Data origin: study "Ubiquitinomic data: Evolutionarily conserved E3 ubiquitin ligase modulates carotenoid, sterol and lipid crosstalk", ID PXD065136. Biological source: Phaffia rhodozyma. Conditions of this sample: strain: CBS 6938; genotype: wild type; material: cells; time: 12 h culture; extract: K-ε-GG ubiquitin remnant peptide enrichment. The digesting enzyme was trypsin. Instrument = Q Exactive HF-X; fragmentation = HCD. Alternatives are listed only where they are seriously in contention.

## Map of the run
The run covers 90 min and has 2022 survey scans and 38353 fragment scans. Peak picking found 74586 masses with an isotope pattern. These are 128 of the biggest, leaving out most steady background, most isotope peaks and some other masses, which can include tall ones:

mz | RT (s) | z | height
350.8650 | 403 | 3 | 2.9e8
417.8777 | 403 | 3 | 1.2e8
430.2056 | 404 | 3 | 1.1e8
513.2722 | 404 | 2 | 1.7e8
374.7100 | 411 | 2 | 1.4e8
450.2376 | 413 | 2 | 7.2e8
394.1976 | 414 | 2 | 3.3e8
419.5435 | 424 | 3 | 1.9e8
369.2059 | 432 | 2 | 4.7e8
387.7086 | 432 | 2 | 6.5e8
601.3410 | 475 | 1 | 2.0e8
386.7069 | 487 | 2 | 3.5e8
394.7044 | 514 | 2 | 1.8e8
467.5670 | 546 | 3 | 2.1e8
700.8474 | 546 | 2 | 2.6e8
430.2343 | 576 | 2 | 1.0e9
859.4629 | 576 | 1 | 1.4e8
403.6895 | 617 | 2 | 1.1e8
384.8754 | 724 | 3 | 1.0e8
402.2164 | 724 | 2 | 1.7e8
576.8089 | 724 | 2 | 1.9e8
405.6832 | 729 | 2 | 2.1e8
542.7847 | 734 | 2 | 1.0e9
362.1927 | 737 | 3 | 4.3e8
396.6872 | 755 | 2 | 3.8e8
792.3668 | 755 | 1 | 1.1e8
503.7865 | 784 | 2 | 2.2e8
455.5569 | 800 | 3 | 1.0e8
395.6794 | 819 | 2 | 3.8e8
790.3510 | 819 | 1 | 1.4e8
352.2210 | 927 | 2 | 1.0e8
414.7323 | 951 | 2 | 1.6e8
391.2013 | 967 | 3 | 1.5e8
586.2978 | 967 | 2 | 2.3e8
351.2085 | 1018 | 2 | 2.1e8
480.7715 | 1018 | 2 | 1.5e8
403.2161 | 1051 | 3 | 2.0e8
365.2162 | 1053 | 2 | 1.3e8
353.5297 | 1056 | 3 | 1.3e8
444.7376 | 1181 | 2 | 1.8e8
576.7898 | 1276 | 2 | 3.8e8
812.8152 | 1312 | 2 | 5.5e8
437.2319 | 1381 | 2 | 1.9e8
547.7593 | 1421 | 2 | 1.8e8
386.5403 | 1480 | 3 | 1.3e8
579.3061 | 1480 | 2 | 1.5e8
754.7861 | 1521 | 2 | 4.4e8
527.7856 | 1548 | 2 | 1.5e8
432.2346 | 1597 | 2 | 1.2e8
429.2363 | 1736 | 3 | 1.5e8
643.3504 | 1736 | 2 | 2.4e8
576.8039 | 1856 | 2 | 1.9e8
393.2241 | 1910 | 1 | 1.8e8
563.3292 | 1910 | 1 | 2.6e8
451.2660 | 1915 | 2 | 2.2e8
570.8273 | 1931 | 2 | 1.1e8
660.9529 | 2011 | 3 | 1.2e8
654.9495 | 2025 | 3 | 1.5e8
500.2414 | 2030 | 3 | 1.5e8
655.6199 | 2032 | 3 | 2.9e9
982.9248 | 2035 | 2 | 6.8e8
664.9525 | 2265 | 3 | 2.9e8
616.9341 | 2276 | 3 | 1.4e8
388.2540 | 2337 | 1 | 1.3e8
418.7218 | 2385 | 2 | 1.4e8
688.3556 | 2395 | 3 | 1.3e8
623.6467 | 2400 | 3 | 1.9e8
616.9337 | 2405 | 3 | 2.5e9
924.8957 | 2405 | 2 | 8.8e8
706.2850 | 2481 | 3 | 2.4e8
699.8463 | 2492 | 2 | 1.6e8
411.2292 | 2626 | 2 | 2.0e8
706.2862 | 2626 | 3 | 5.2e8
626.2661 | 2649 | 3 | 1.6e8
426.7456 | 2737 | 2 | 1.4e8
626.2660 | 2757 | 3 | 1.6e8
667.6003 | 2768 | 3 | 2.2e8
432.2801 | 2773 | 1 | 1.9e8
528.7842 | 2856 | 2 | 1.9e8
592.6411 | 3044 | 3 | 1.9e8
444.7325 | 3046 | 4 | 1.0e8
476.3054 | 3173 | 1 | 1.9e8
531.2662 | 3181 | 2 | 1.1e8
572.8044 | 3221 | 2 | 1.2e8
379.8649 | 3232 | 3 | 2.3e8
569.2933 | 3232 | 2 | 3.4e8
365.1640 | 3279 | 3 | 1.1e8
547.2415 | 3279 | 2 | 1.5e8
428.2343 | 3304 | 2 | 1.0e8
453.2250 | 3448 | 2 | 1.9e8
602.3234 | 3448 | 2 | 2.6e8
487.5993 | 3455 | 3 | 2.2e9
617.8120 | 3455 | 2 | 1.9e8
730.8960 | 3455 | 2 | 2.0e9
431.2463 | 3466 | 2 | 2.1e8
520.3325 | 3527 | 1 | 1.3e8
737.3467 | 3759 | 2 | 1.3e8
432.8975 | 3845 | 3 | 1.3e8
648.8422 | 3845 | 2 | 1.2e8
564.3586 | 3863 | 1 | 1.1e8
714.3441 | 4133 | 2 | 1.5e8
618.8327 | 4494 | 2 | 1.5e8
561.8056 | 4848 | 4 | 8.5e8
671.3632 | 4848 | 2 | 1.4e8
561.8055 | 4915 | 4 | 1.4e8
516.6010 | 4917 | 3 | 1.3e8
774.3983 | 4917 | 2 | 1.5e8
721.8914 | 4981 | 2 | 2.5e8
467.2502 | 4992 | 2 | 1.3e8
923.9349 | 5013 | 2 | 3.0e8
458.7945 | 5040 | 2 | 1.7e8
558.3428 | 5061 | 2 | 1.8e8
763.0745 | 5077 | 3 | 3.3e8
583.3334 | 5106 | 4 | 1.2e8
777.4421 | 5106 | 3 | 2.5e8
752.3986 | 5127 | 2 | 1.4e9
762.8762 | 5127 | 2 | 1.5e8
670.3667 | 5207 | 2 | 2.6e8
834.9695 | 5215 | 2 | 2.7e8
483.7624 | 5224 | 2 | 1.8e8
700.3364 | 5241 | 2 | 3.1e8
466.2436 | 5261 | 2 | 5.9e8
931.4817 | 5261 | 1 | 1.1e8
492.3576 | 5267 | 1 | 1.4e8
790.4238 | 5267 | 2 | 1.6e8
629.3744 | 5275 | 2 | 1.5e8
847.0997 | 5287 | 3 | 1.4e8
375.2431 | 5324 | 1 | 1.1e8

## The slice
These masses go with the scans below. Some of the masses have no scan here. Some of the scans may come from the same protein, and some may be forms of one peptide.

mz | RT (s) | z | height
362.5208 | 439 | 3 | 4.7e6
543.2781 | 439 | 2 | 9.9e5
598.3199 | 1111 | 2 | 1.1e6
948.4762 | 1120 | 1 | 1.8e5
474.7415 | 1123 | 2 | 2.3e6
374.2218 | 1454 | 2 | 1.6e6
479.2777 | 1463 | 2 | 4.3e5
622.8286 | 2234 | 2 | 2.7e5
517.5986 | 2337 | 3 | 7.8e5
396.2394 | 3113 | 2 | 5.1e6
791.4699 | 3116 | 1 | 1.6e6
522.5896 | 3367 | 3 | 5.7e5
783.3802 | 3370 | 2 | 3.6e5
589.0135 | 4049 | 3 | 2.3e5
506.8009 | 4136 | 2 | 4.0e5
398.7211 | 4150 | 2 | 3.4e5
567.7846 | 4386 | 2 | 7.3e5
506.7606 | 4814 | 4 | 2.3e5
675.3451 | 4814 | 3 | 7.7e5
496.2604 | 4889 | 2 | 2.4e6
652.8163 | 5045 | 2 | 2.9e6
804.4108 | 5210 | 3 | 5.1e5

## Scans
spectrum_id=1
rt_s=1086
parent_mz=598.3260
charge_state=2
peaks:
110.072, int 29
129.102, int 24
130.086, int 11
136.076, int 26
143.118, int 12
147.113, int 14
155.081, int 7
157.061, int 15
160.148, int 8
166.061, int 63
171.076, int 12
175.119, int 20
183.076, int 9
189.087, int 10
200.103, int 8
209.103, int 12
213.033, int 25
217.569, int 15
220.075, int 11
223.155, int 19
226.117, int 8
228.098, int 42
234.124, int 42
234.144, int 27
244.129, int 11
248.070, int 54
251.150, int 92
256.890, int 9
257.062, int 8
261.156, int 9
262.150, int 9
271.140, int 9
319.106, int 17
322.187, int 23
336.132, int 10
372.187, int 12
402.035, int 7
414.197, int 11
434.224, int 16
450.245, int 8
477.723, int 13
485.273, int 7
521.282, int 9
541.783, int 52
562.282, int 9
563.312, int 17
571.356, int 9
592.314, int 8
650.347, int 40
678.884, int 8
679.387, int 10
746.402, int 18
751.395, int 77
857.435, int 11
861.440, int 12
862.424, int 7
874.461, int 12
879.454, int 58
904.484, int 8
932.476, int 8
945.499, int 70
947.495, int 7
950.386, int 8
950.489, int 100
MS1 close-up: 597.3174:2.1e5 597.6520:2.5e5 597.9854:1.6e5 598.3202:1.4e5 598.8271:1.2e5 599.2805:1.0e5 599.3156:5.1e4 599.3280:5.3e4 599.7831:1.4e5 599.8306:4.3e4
Best candidate: IHAQALQAESK (confidence 0.99)
Source protein: UDP-N-acetylglucosamine diphosphorylase (A0A0F7SUD9, Phaffia rhodozyma)
Peak labels: 251.15: b2, 945.50: y9, 541.78: y10(2+), 110.07: Imm-H, 234.14: y2, 129.10: y1-H2O, 322.19: b3, 223.16: a2, 746.40: y7, 434.22: y4, 147.11: y1, 874.46: y8, 857.44: y8-NH3, 130.09: y1-NH3, 271.14: int(AQA), 521.28: b5, 562.28: y5, 450.25: b4
Probably mixed in: SC(+57.02)AQTSSLTSR/2 at m/z 599.28, with 175.12: y1, 248.07: b2, 262.15: y2, 319.11: b3, 563.31: y5, 650.35: y6, 751.40: y7, 879.45: y8, 950.49: y9

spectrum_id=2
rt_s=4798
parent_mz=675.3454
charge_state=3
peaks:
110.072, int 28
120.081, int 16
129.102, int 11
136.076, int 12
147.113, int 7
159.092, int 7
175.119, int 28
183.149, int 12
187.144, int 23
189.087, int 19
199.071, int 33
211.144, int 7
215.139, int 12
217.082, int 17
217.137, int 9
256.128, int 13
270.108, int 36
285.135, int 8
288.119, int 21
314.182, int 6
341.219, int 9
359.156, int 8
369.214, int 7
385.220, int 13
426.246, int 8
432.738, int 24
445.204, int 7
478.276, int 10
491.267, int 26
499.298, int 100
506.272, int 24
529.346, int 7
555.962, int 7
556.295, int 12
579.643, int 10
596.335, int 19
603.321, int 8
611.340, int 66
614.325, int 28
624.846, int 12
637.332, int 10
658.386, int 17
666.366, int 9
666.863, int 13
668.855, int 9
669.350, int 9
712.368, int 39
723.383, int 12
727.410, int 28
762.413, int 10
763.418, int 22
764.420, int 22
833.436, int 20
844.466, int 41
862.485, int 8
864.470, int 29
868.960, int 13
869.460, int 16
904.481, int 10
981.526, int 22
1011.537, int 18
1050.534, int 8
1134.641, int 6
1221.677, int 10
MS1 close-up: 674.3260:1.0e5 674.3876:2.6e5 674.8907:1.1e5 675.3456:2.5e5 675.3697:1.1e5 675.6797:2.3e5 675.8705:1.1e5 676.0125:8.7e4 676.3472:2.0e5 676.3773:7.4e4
Best candidate: DTAAK(+114.04)SDPIFHIDPLNR (confidence 0.99)
Source protein: Uncharacterized protein (A0A0F7SKS7, Phaffia rhodozyma)
Peak labels: 499.30: y4, 611.34: y10(2+), 712.37: y12(2+), 270.11: b3-H2O, 199.07: b2-H2O, 864.47: y7, 727.41: y6, 175.12: y1, 614.33: y5, 110.07: Imm-H, 506.27: y8(2+), 432.74: y7(2+), 288.12: b3, 833.44: y13(2+), 189.09: a2, 1011.54: y8, 217.08: b2, 120.08: Imm-F, 869.46: y14(2+) iso1, 868.96: y14(2+), 385.22: y3-NH3, 183.15: int(PI-CO), 723.38: int(PIFHID), 904.48: y15(2+), 1221.68: y10, 579.64: y14(3+), 669.35: y11(2+) iso1, 668.86: y11(2+), 359.16: b4, 603.32: y15(3+), 285.14: int(FH), 211.14: int(PI), 445.20: int(K(+114.04)SD), 314.18: int(AK(+114.04))

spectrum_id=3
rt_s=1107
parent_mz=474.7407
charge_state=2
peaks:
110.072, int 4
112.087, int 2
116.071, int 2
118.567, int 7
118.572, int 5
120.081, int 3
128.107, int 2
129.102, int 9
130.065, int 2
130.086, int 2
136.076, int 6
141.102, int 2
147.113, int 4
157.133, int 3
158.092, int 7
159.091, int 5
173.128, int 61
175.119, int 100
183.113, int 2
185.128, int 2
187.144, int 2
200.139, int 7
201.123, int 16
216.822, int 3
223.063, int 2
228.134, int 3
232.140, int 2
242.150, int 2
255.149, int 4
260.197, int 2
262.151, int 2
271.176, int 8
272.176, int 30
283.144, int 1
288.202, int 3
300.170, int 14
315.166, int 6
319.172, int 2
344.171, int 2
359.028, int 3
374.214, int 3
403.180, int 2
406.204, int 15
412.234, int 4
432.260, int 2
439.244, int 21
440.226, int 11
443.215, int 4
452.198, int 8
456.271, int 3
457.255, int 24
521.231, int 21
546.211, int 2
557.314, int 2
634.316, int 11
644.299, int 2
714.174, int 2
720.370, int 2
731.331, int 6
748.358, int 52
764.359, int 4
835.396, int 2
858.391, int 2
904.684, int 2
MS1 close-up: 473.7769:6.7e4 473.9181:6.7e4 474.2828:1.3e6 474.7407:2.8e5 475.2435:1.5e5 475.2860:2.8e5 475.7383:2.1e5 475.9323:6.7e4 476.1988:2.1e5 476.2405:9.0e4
Best candidate: TVNIDSSGR (confidence 0.99)
Source protein: Fimbrin (A0A0F7SJ54, Phaffia rhodozyma)
Peak labels: 175.12: y1, 173.13: a2, 748.36: y7, 521.23: y5, 201.12: b2, 406.20: y4, 634.32: y6, 200.14: int(NI-CO), 158.09: y1-NH3, 315.17: b3, 731.33: y7-NH3, 228.13: int(NI), 112.09: Imm-R-NH3, 319.17: y3, 232.14: y2, 183.11: b2-H2O, 403.18: int(IDSS)

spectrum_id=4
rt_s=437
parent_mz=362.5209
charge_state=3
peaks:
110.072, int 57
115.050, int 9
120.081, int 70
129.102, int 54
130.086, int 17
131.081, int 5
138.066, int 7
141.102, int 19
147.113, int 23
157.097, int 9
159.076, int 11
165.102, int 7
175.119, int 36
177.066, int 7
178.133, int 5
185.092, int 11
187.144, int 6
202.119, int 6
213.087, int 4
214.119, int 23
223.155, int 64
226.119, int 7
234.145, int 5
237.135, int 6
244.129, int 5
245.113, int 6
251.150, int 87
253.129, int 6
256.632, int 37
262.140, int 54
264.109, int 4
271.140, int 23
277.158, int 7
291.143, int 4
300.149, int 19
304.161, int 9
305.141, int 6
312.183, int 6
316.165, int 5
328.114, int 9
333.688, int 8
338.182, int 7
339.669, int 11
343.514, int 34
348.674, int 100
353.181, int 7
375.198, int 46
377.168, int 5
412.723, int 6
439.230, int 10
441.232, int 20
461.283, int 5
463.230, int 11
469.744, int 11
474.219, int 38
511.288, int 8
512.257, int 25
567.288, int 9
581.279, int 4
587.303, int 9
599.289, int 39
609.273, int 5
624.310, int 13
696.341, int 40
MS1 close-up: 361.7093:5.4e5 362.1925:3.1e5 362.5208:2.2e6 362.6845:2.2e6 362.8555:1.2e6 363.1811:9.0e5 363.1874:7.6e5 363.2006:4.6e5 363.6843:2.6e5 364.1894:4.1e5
Best candidate: FK(+114.04)PSHAER (confidence 0.99)
Source protein: Uncharacterized protein (A0A0F7SKS7, Phaffia rhodozyma)
Peak labels: 348.67: y6(2+), 120.08: Imm-F, 110.07: Imm-H, 375.20: y3, 696.34: y6, 599.29: y5, 256.63: y4(2+), 175.12: y1, 512.26: y4, 300.15: y5(2+), 185.09: int(PS), 339.67: y6-H2O(2+), 469.74: y7(2+), 304.16: y2, 157.10: int(PS-CO), 291.14: y5-H2O(2+), 581.28: y5-H2O

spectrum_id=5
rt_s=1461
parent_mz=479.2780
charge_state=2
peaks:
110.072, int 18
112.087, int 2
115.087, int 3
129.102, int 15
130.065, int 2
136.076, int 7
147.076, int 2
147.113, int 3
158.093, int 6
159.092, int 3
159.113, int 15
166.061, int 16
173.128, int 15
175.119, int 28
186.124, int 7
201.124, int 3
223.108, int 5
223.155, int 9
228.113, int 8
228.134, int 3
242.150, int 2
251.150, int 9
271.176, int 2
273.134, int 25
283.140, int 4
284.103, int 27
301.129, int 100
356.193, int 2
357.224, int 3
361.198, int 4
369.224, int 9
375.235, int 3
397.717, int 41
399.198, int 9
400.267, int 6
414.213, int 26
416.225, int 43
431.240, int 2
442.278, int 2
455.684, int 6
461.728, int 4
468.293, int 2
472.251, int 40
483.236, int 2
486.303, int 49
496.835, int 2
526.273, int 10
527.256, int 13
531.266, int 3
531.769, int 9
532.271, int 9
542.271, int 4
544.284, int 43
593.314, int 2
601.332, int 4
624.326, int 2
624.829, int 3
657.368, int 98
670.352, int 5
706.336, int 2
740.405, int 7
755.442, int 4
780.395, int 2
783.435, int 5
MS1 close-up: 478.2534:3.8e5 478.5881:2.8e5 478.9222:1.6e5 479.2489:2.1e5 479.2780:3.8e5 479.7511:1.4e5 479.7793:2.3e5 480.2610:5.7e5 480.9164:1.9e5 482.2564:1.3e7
Best candidate: SLRDPTLR (confidence 0.99)
Source protein: Fimbrin (A0A0F7SJ54, Phaffia rhodozyma)
Peak labels: 486.30: y4, 472.25: b4, 175.12: y1, 173.13: a2, 228.11: b4-NH3(2+), 740.41: y6-NH3, 158.09: y1-NH3, 783.44: b7, 670.35: b6, 755.44: a7, 601.33: y5, 357.22: b3, 201.12: b2, 271.18: y2-NH3, 112.09: Imm-R-NH3, 468.29: y4-H2O

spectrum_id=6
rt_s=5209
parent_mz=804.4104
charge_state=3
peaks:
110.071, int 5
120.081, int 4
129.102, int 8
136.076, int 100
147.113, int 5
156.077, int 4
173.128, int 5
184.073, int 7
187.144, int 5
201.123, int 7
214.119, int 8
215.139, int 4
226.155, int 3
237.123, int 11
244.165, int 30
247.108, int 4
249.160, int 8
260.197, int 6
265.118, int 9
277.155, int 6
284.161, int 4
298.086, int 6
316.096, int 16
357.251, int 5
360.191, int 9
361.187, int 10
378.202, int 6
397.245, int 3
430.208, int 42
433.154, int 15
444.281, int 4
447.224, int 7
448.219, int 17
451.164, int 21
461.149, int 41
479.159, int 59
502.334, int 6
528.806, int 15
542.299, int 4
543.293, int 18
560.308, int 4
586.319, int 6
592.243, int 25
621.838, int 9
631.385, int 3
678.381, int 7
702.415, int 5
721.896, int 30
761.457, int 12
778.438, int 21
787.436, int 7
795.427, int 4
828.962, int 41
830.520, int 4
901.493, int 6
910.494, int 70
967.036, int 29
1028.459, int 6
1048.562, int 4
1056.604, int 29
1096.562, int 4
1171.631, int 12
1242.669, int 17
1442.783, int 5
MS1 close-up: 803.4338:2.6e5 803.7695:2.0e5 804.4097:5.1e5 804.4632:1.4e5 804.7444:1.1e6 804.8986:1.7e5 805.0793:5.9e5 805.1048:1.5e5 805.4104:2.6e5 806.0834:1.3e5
Best candidate: unidentified

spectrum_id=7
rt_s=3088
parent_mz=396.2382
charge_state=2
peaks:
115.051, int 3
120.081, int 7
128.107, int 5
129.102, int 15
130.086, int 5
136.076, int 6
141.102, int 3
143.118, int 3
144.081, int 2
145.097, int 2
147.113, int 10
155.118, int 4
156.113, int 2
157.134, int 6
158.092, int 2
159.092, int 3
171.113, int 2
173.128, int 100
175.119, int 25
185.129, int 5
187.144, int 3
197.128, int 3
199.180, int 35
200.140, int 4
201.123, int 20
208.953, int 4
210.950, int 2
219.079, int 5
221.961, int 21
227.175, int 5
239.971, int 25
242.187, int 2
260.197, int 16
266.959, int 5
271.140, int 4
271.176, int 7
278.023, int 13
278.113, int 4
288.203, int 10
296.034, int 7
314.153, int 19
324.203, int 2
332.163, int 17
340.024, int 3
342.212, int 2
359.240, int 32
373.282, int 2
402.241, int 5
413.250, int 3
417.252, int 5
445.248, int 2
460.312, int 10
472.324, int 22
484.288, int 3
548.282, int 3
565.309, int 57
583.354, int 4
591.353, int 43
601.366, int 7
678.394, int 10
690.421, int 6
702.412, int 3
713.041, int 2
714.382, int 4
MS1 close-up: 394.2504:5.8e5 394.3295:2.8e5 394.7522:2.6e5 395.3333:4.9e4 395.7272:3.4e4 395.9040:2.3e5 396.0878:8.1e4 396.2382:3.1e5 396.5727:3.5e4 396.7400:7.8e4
Best candidate: TVMSIIK (confidence 0.99)
Source protein: UDP-N-acetylglucosamine diphosphorylase (A0A0F7SUD9, Phaffia rhodozyma)
Peak labels: 173.13: a2, 591.35: y5, 201.12: b2, 314.15: b3-H2O, 332.16: b3, 260.20: y2, 129.10: y1-H2O, 460.31: y4, 147.11: y1, 690.42: y6, 130.09: y1-NH3, 373.28: y3, 445.25: int(MSII), 242.19: y2-H2O

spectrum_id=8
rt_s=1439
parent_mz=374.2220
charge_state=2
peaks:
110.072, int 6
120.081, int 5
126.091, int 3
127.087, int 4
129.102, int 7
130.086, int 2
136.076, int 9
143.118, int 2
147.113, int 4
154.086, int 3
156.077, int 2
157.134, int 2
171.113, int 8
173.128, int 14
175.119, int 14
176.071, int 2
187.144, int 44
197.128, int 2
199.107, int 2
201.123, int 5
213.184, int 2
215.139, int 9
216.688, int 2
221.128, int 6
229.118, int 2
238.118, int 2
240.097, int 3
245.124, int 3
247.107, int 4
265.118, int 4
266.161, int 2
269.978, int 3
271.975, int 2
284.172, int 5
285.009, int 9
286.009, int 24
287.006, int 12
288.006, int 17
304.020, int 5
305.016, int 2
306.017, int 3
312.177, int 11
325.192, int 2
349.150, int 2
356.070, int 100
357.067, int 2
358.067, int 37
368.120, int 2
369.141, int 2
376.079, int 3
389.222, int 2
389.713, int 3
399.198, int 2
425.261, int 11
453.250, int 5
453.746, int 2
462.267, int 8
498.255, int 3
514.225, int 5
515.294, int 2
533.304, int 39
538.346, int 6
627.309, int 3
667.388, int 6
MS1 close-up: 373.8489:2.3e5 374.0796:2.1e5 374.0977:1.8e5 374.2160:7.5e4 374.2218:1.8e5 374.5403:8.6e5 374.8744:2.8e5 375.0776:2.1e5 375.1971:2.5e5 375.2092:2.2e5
Best candidate: unknown

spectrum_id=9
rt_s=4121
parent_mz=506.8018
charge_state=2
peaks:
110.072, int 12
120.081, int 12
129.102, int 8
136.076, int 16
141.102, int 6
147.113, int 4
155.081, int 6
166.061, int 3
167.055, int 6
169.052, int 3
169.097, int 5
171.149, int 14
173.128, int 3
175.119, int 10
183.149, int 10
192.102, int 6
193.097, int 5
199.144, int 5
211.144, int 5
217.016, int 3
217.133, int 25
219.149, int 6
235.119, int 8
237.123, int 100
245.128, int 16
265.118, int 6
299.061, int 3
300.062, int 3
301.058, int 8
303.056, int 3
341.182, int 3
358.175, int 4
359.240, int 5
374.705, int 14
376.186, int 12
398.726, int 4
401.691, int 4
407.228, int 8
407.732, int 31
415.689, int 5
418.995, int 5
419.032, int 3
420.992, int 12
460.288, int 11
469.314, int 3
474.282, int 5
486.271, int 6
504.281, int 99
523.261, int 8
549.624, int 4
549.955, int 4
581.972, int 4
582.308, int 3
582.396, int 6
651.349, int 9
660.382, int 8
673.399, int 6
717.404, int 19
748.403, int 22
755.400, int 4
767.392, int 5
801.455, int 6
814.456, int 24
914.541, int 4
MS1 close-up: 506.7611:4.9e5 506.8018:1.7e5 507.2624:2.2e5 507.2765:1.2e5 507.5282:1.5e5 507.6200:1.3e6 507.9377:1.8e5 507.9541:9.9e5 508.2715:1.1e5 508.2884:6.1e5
Best candidate: VVPGSVIWR (confidence 0.99)
Source protein: Fimbrin (A0A0F7SJ54, Phaffia rhodozyma)
Peak labels: 407.73: y7(2+), 814.46: y7, 717.40: y6, 171.15: a2, 175.12: y1, 660.38: y5, 474.28: y3, 199.14: b2, 398.73: y7-H2O(2+)
Probably mixed in: TYPFPPYK/2 at m/z 506.76, with 147.11: y1, 265.12: b2, 407.23: y3, 504.28: y4, 651.35: y5, 748.40: y6

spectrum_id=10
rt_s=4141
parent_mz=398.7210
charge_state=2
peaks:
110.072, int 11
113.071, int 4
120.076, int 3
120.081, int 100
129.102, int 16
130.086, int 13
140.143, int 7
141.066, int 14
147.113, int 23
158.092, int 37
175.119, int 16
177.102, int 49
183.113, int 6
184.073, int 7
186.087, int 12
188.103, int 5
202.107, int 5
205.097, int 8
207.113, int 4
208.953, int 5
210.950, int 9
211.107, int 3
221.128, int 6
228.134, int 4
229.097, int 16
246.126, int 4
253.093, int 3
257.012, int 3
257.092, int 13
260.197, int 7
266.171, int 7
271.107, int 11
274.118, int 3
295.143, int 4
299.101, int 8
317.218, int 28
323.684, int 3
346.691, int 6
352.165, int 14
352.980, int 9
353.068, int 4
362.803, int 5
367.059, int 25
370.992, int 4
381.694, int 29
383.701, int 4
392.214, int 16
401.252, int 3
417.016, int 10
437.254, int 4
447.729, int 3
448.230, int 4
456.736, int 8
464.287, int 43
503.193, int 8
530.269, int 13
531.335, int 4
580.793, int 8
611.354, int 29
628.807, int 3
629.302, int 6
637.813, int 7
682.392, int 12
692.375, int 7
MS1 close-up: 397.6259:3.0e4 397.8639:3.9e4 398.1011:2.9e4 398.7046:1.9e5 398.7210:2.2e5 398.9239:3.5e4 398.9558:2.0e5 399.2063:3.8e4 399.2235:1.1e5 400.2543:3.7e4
Best candidate: NAFFGLK (confidence 0.99)
Source protein: UDP-N-acetylglucosamine diphosphorylase (A0A0F7SUD9, Phaffia rhodozyma)
Peak labels: 120.08: Imm-F, 464.29: y4, 158.09: a2, 611.35: y5, 317.22: y3, 147.11: y1, 129.10: y1-H2O, 352.17: int(FFG), 130.09: y1-NH3, 186.09: b2, 682.39: y6, 260.20: y2

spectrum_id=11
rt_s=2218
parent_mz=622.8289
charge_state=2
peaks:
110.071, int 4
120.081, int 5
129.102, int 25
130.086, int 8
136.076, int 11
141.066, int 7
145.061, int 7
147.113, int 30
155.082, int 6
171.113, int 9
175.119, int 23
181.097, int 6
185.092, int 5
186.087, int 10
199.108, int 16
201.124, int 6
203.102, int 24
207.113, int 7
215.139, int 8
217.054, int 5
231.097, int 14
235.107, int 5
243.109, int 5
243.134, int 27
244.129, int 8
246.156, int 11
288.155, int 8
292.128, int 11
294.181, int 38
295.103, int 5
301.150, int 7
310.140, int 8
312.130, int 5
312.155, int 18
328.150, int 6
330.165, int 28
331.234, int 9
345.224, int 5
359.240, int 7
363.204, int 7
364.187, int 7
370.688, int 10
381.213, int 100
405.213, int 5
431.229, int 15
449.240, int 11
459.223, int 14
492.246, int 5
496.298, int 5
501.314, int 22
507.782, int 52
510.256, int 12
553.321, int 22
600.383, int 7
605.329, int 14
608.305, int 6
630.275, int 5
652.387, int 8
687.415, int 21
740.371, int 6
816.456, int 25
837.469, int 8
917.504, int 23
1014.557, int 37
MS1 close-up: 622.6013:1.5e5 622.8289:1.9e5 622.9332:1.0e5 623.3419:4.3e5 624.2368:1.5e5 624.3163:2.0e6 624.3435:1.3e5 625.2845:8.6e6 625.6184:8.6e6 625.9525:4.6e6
Best candidate: TEPTESVGVVAR (confidence 0.99)
Source protein: UDP-N-acetylglucosamine diphosphorylase (A0A0F7SUD9, Phaffia rhodozyma)
Peak labels: 507.78: y10(2+), 1014.56: y10, 816.46: y8, 203.10: a2, 175.12: y1, 917.50: y9, 501.31: y5, 687.42: y7, 231.10: b2, 246.16: y2, 244.13: int(SVG), 310.14: b3-H2O, 600.38: y6, 328.15: b3, 345.22: y3

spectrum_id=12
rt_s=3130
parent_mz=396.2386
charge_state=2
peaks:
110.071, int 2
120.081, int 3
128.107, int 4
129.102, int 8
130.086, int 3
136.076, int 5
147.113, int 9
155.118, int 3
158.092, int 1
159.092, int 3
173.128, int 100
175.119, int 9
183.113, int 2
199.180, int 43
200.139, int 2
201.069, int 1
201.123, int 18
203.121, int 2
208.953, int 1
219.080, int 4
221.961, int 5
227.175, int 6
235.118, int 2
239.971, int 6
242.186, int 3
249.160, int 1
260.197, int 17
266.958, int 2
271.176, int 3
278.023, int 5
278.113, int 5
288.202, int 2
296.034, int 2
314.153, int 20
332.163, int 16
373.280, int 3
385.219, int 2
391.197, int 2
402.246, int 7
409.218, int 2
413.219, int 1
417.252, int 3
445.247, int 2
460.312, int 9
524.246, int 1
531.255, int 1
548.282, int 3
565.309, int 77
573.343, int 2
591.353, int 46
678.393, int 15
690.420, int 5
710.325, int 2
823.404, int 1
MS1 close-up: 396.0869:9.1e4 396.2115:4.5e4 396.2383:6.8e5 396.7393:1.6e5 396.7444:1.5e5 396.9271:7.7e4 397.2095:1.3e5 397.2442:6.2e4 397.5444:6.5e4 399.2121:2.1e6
Same precursor as scan 7. Shared peaks include that scan's b2, b3, y1, y2, y3, y4, y5 and y6.
Best candidate: TVMSIIK (confidence 0.99)
Source protein: UDP-N-acetylglucosamine diphosphorylase (A0A0F7SUD9, Phaffia rhodozyma)
Peak labels: 173.13: a2, 591.35: y5, 199.18: int(II-CO), 314.15: b3-H2O, 201.12: b2, 260.20: y2, 332.16: b3, 460.31: y4, 147.11: y1, 129.10: y1-H2O, 227.18: int(II), 690.42: y6, 219.08: int(MS), 130.09: y1-NH3, 373.28: y3, 242.19: y2-H2O, 445.25: int(MSII), 573.34: y5-H2O, 183.11: b2-H2O, 201.07: int(MS-H2O)
Probably mixed in: KPHIWDFSR/3 at m/z 395.88, with 175.12: y1, 409.22: y3, 524.25: y4, 710.33: y5, 823.40: y6

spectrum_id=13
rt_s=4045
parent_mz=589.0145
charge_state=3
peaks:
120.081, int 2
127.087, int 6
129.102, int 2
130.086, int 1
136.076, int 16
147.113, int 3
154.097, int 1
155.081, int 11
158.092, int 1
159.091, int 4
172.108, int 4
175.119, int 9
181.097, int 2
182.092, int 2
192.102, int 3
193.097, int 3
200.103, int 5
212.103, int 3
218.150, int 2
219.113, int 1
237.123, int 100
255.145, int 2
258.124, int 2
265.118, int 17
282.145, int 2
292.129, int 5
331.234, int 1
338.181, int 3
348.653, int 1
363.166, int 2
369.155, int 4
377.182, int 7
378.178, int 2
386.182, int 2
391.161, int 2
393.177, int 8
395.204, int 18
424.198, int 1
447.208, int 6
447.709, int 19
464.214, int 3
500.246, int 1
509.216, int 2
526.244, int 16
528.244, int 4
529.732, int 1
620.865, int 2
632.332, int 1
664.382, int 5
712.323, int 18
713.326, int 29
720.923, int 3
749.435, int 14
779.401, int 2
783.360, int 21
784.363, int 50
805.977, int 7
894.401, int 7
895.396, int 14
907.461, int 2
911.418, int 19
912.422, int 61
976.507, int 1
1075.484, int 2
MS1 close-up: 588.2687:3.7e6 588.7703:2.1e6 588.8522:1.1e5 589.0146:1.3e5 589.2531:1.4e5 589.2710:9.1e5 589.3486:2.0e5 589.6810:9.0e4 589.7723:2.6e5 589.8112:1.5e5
Best candidate: unidentified
Some peaks fit a peptide that may have been co-isolated: TYQAWMGYR/2 at m/z 588.27, with 175.12: y1, 265.12: b2, 338.18: y2, 393.18: b3, 395.20: y3, 464.21: b4, 526.24: y4, 712.32: y5, 783.36: y6, 911.42: y7

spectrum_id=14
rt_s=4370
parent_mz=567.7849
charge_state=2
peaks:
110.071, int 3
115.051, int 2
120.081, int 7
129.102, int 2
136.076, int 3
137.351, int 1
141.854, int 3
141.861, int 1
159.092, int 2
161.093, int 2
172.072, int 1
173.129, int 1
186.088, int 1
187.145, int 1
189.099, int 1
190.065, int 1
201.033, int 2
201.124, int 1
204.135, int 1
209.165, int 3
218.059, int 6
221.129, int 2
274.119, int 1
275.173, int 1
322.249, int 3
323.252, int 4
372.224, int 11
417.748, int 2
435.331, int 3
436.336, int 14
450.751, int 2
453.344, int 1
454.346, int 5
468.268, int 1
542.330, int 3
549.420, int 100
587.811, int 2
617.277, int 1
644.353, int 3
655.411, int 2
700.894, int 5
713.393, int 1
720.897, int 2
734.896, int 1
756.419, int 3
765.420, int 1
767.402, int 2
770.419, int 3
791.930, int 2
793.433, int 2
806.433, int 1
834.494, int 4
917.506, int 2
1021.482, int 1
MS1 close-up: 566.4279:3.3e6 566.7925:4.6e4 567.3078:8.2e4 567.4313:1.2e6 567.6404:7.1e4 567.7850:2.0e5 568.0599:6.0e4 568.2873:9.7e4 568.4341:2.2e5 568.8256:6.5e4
Best candidate: GC(+57.02)FDIGLPAGK (confidence 0.99)
Source protein: UDP-N-acetylglucosamine diphosphorylase (A0A0F7SUD9, Phaffia rhodozyma)
Peak labels: 372.22: y4, 120.08: Imm-F, 218.06: b2, 542.33: y6, 129.10: y1-H2O, 450.75: y9-NH3(2+), 917.51: y9, 655.41: y7, 190.07: a2, 204.14: y2, 275.17: y3

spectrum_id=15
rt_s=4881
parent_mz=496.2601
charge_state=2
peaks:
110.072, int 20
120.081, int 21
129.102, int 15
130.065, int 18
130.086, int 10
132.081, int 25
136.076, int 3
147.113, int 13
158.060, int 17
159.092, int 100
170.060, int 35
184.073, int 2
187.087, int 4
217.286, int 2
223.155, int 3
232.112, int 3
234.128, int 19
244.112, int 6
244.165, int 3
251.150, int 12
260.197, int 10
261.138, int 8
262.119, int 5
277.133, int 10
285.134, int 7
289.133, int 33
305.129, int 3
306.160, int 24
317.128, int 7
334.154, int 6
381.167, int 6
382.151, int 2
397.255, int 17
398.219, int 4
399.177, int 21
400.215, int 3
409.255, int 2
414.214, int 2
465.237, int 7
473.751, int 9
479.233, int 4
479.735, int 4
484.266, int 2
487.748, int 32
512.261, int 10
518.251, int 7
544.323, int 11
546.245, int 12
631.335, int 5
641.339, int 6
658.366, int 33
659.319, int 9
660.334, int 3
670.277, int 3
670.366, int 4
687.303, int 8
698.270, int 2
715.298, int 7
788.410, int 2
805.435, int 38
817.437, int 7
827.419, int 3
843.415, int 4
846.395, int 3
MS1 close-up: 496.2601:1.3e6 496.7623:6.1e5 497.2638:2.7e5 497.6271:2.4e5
Best candidate: WFNFHLK (confidence 0.99)
Source protein: Fimbrin (A0A0F7SJ54, Phaffia rhodozyma)
Peak labels: 159.09: Imm-W, 805.44: y6, 658.37: y5, 487.75: parent-NH3(2+), 306.16: a2, 120.08: Imm-F, 399.18: int(NFH), 110.07: Imm-H, 397.26: y3, 129.10: y1-H2O, 147.11: y1, 546.25: int(FNFH), 251.15: int(HL), 544.32: y4, 512.26: int(NFHL), 260.20: y2, 130.09: y1-NH3, 285.13: int(FH), 715.30: b5-NH3, 334.15: b2, 641.34: y5-NH3, 262.12: int(FN), 398.22: int(FHL), 223.16: int(HL-CO), 788.41: y6-NH3

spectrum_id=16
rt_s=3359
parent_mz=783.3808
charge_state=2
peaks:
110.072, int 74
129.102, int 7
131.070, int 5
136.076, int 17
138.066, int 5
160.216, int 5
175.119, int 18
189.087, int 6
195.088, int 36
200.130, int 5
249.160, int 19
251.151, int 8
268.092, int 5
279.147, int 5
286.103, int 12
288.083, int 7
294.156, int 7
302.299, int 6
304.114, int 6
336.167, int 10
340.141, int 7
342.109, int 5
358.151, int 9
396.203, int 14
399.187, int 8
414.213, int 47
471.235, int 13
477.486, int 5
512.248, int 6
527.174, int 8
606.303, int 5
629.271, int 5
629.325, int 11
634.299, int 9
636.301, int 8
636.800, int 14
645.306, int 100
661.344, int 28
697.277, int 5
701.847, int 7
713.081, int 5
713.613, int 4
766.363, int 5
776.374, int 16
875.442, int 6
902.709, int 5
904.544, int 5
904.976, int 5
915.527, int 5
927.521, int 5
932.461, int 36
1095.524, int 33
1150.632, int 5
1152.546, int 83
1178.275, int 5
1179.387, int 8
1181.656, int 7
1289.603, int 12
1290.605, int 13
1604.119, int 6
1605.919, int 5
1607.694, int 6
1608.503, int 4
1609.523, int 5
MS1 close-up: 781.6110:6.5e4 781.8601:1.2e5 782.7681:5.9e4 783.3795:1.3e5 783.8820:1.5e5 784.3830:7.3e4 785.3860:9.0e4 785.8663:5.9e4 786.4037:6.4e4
Best candidate: YIHGYGVDNC(+57.02)LVR (confidence 0.99)
Source protein: UDP-N-acetylglucosamine diphosphorylase (A0A0F7SUD9, Phaffia rhodozyma)
Peak labels: 645.31: y11(2+), 1152.55: y10, 110.07: Imm-H, 414.21: b3, 932.46: y8, 195.09: int(HG), 1095.52: y9, 661.34: y5, 249.16: a2, 175.12: y1, 136.08: Imm-Y, 776.37: y6, 396.20: b3-H2O, 1290.61: y11 iso1, 471.24: b4, 1289.60: y11, 358.15: int(HGY), 634.30: b5, 636.30: y11-H2O(2+), 251.15: int(IH), 701.85: y12(2+), 875.44: y7, 606.30: a5

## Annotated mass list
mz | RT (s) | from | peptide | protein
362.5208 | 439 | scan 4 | FK(+114.04)PSHAER | Uncharacterized protein (A0A0F7SKS7)
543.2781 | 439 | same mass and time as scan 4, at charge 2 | FK(+114.04)PSHAER | Uncharacterized protein (A0A0F7SKS7)
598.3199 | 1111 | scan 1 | IHAQALQAESK | UDP-N-acetylglucosamine diphosphorylase (A0A0F7SUD9)
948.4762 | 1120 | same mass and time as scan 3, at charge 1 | TVNIDSSGR | Fimbrin (A0A0F7SJ54)
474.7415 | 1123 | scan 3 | TVNIDSSGR | Fimbrin (A0A0F7SJ54)
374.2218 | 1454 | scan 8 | no label | -
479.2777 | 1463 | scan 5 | SLRDPTLR | Fimbrin (A0A0F7SJ54)
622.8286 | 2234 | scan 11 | TEPTESVGVVAR | UDP-N-acetylglucosamine diphosphorylase (A0A0F7SUD9)
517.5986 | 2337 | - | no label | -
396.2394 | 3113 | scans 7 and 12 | TVMSIIK | UDP-N-acetylglucosamine diphosphorylase (A0A0F7SUD9)
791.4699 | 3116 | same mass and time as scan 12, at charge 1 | TVMSIIK | UDP-N-acetylglucosamine diphosphorylase (A0A0F7SUD9)
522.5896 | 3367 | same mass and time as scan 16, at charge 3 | YIHGYGVDNC(+57.02)LVR | UDP-N-acetylglucosamine diphosphorylase (A0A0F7SUD9)
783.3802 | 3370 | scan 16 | YIHGYGVDNC(+57.02)LVR | UDP-N-acetylglucosamine diphosphorylase (A0A0F7SUD9)
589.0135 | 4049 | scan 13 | no label | -
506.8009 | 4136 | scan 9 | VVPGSVIWR | Fimbrin (A0A0F7SJ54)
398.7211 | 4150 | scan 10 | NAFFGLK | UDP-N-acetylglucosamine diphosphorylase (A0A0F7SUD9)
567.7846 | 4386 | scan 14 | GC(+57.02)FDIGLPAGK | UDP-N-acetylglucosamine diphosphorylase (A0A0F7SUD9)
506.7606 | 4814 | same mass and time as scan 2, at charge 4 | DTAAK(+114.04)SDPIFHIDPLNR | Uncharacterized protein (A0A0F7SKS7)
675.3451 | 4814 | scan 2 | DTAAK(+114.04)SDPIFHIDPLNR | Uncharacterized protein (A0A0F7SKS7)
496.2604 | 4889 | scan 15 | WFNFHLK | Fimbrin (A0A0F7SJ54)
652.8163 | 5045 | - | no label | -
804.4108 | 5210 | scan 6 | no label | -

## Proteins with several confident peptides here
- Scans 1, 7, 10, 11, 12, 14 and 16: 6 peptides of UDP-N-acetylglucosamine diphosphorylase (A0A0F7SUD9, Phaffia rhodozyma). These scans cover residues 49-59, 133-143, 187-193, 247-253, 259-271 and 296-307 of its 474 residues.
- Scans 2 and 4: 2 peptides of Uncharacterized protein (A0A0F7SKS7, Phaffia rhodozyma). These scans cover residues 18-34 and 285-292 of its 455 residues.
- Scans 3, 5, 9 and 15: 4 peptides of Fimbrin (A0A0F7SJ54, Phaffia rhodozyma). These scans cover residues 66-74, 281-287, 436-444 and 544-551 of its 629 residues.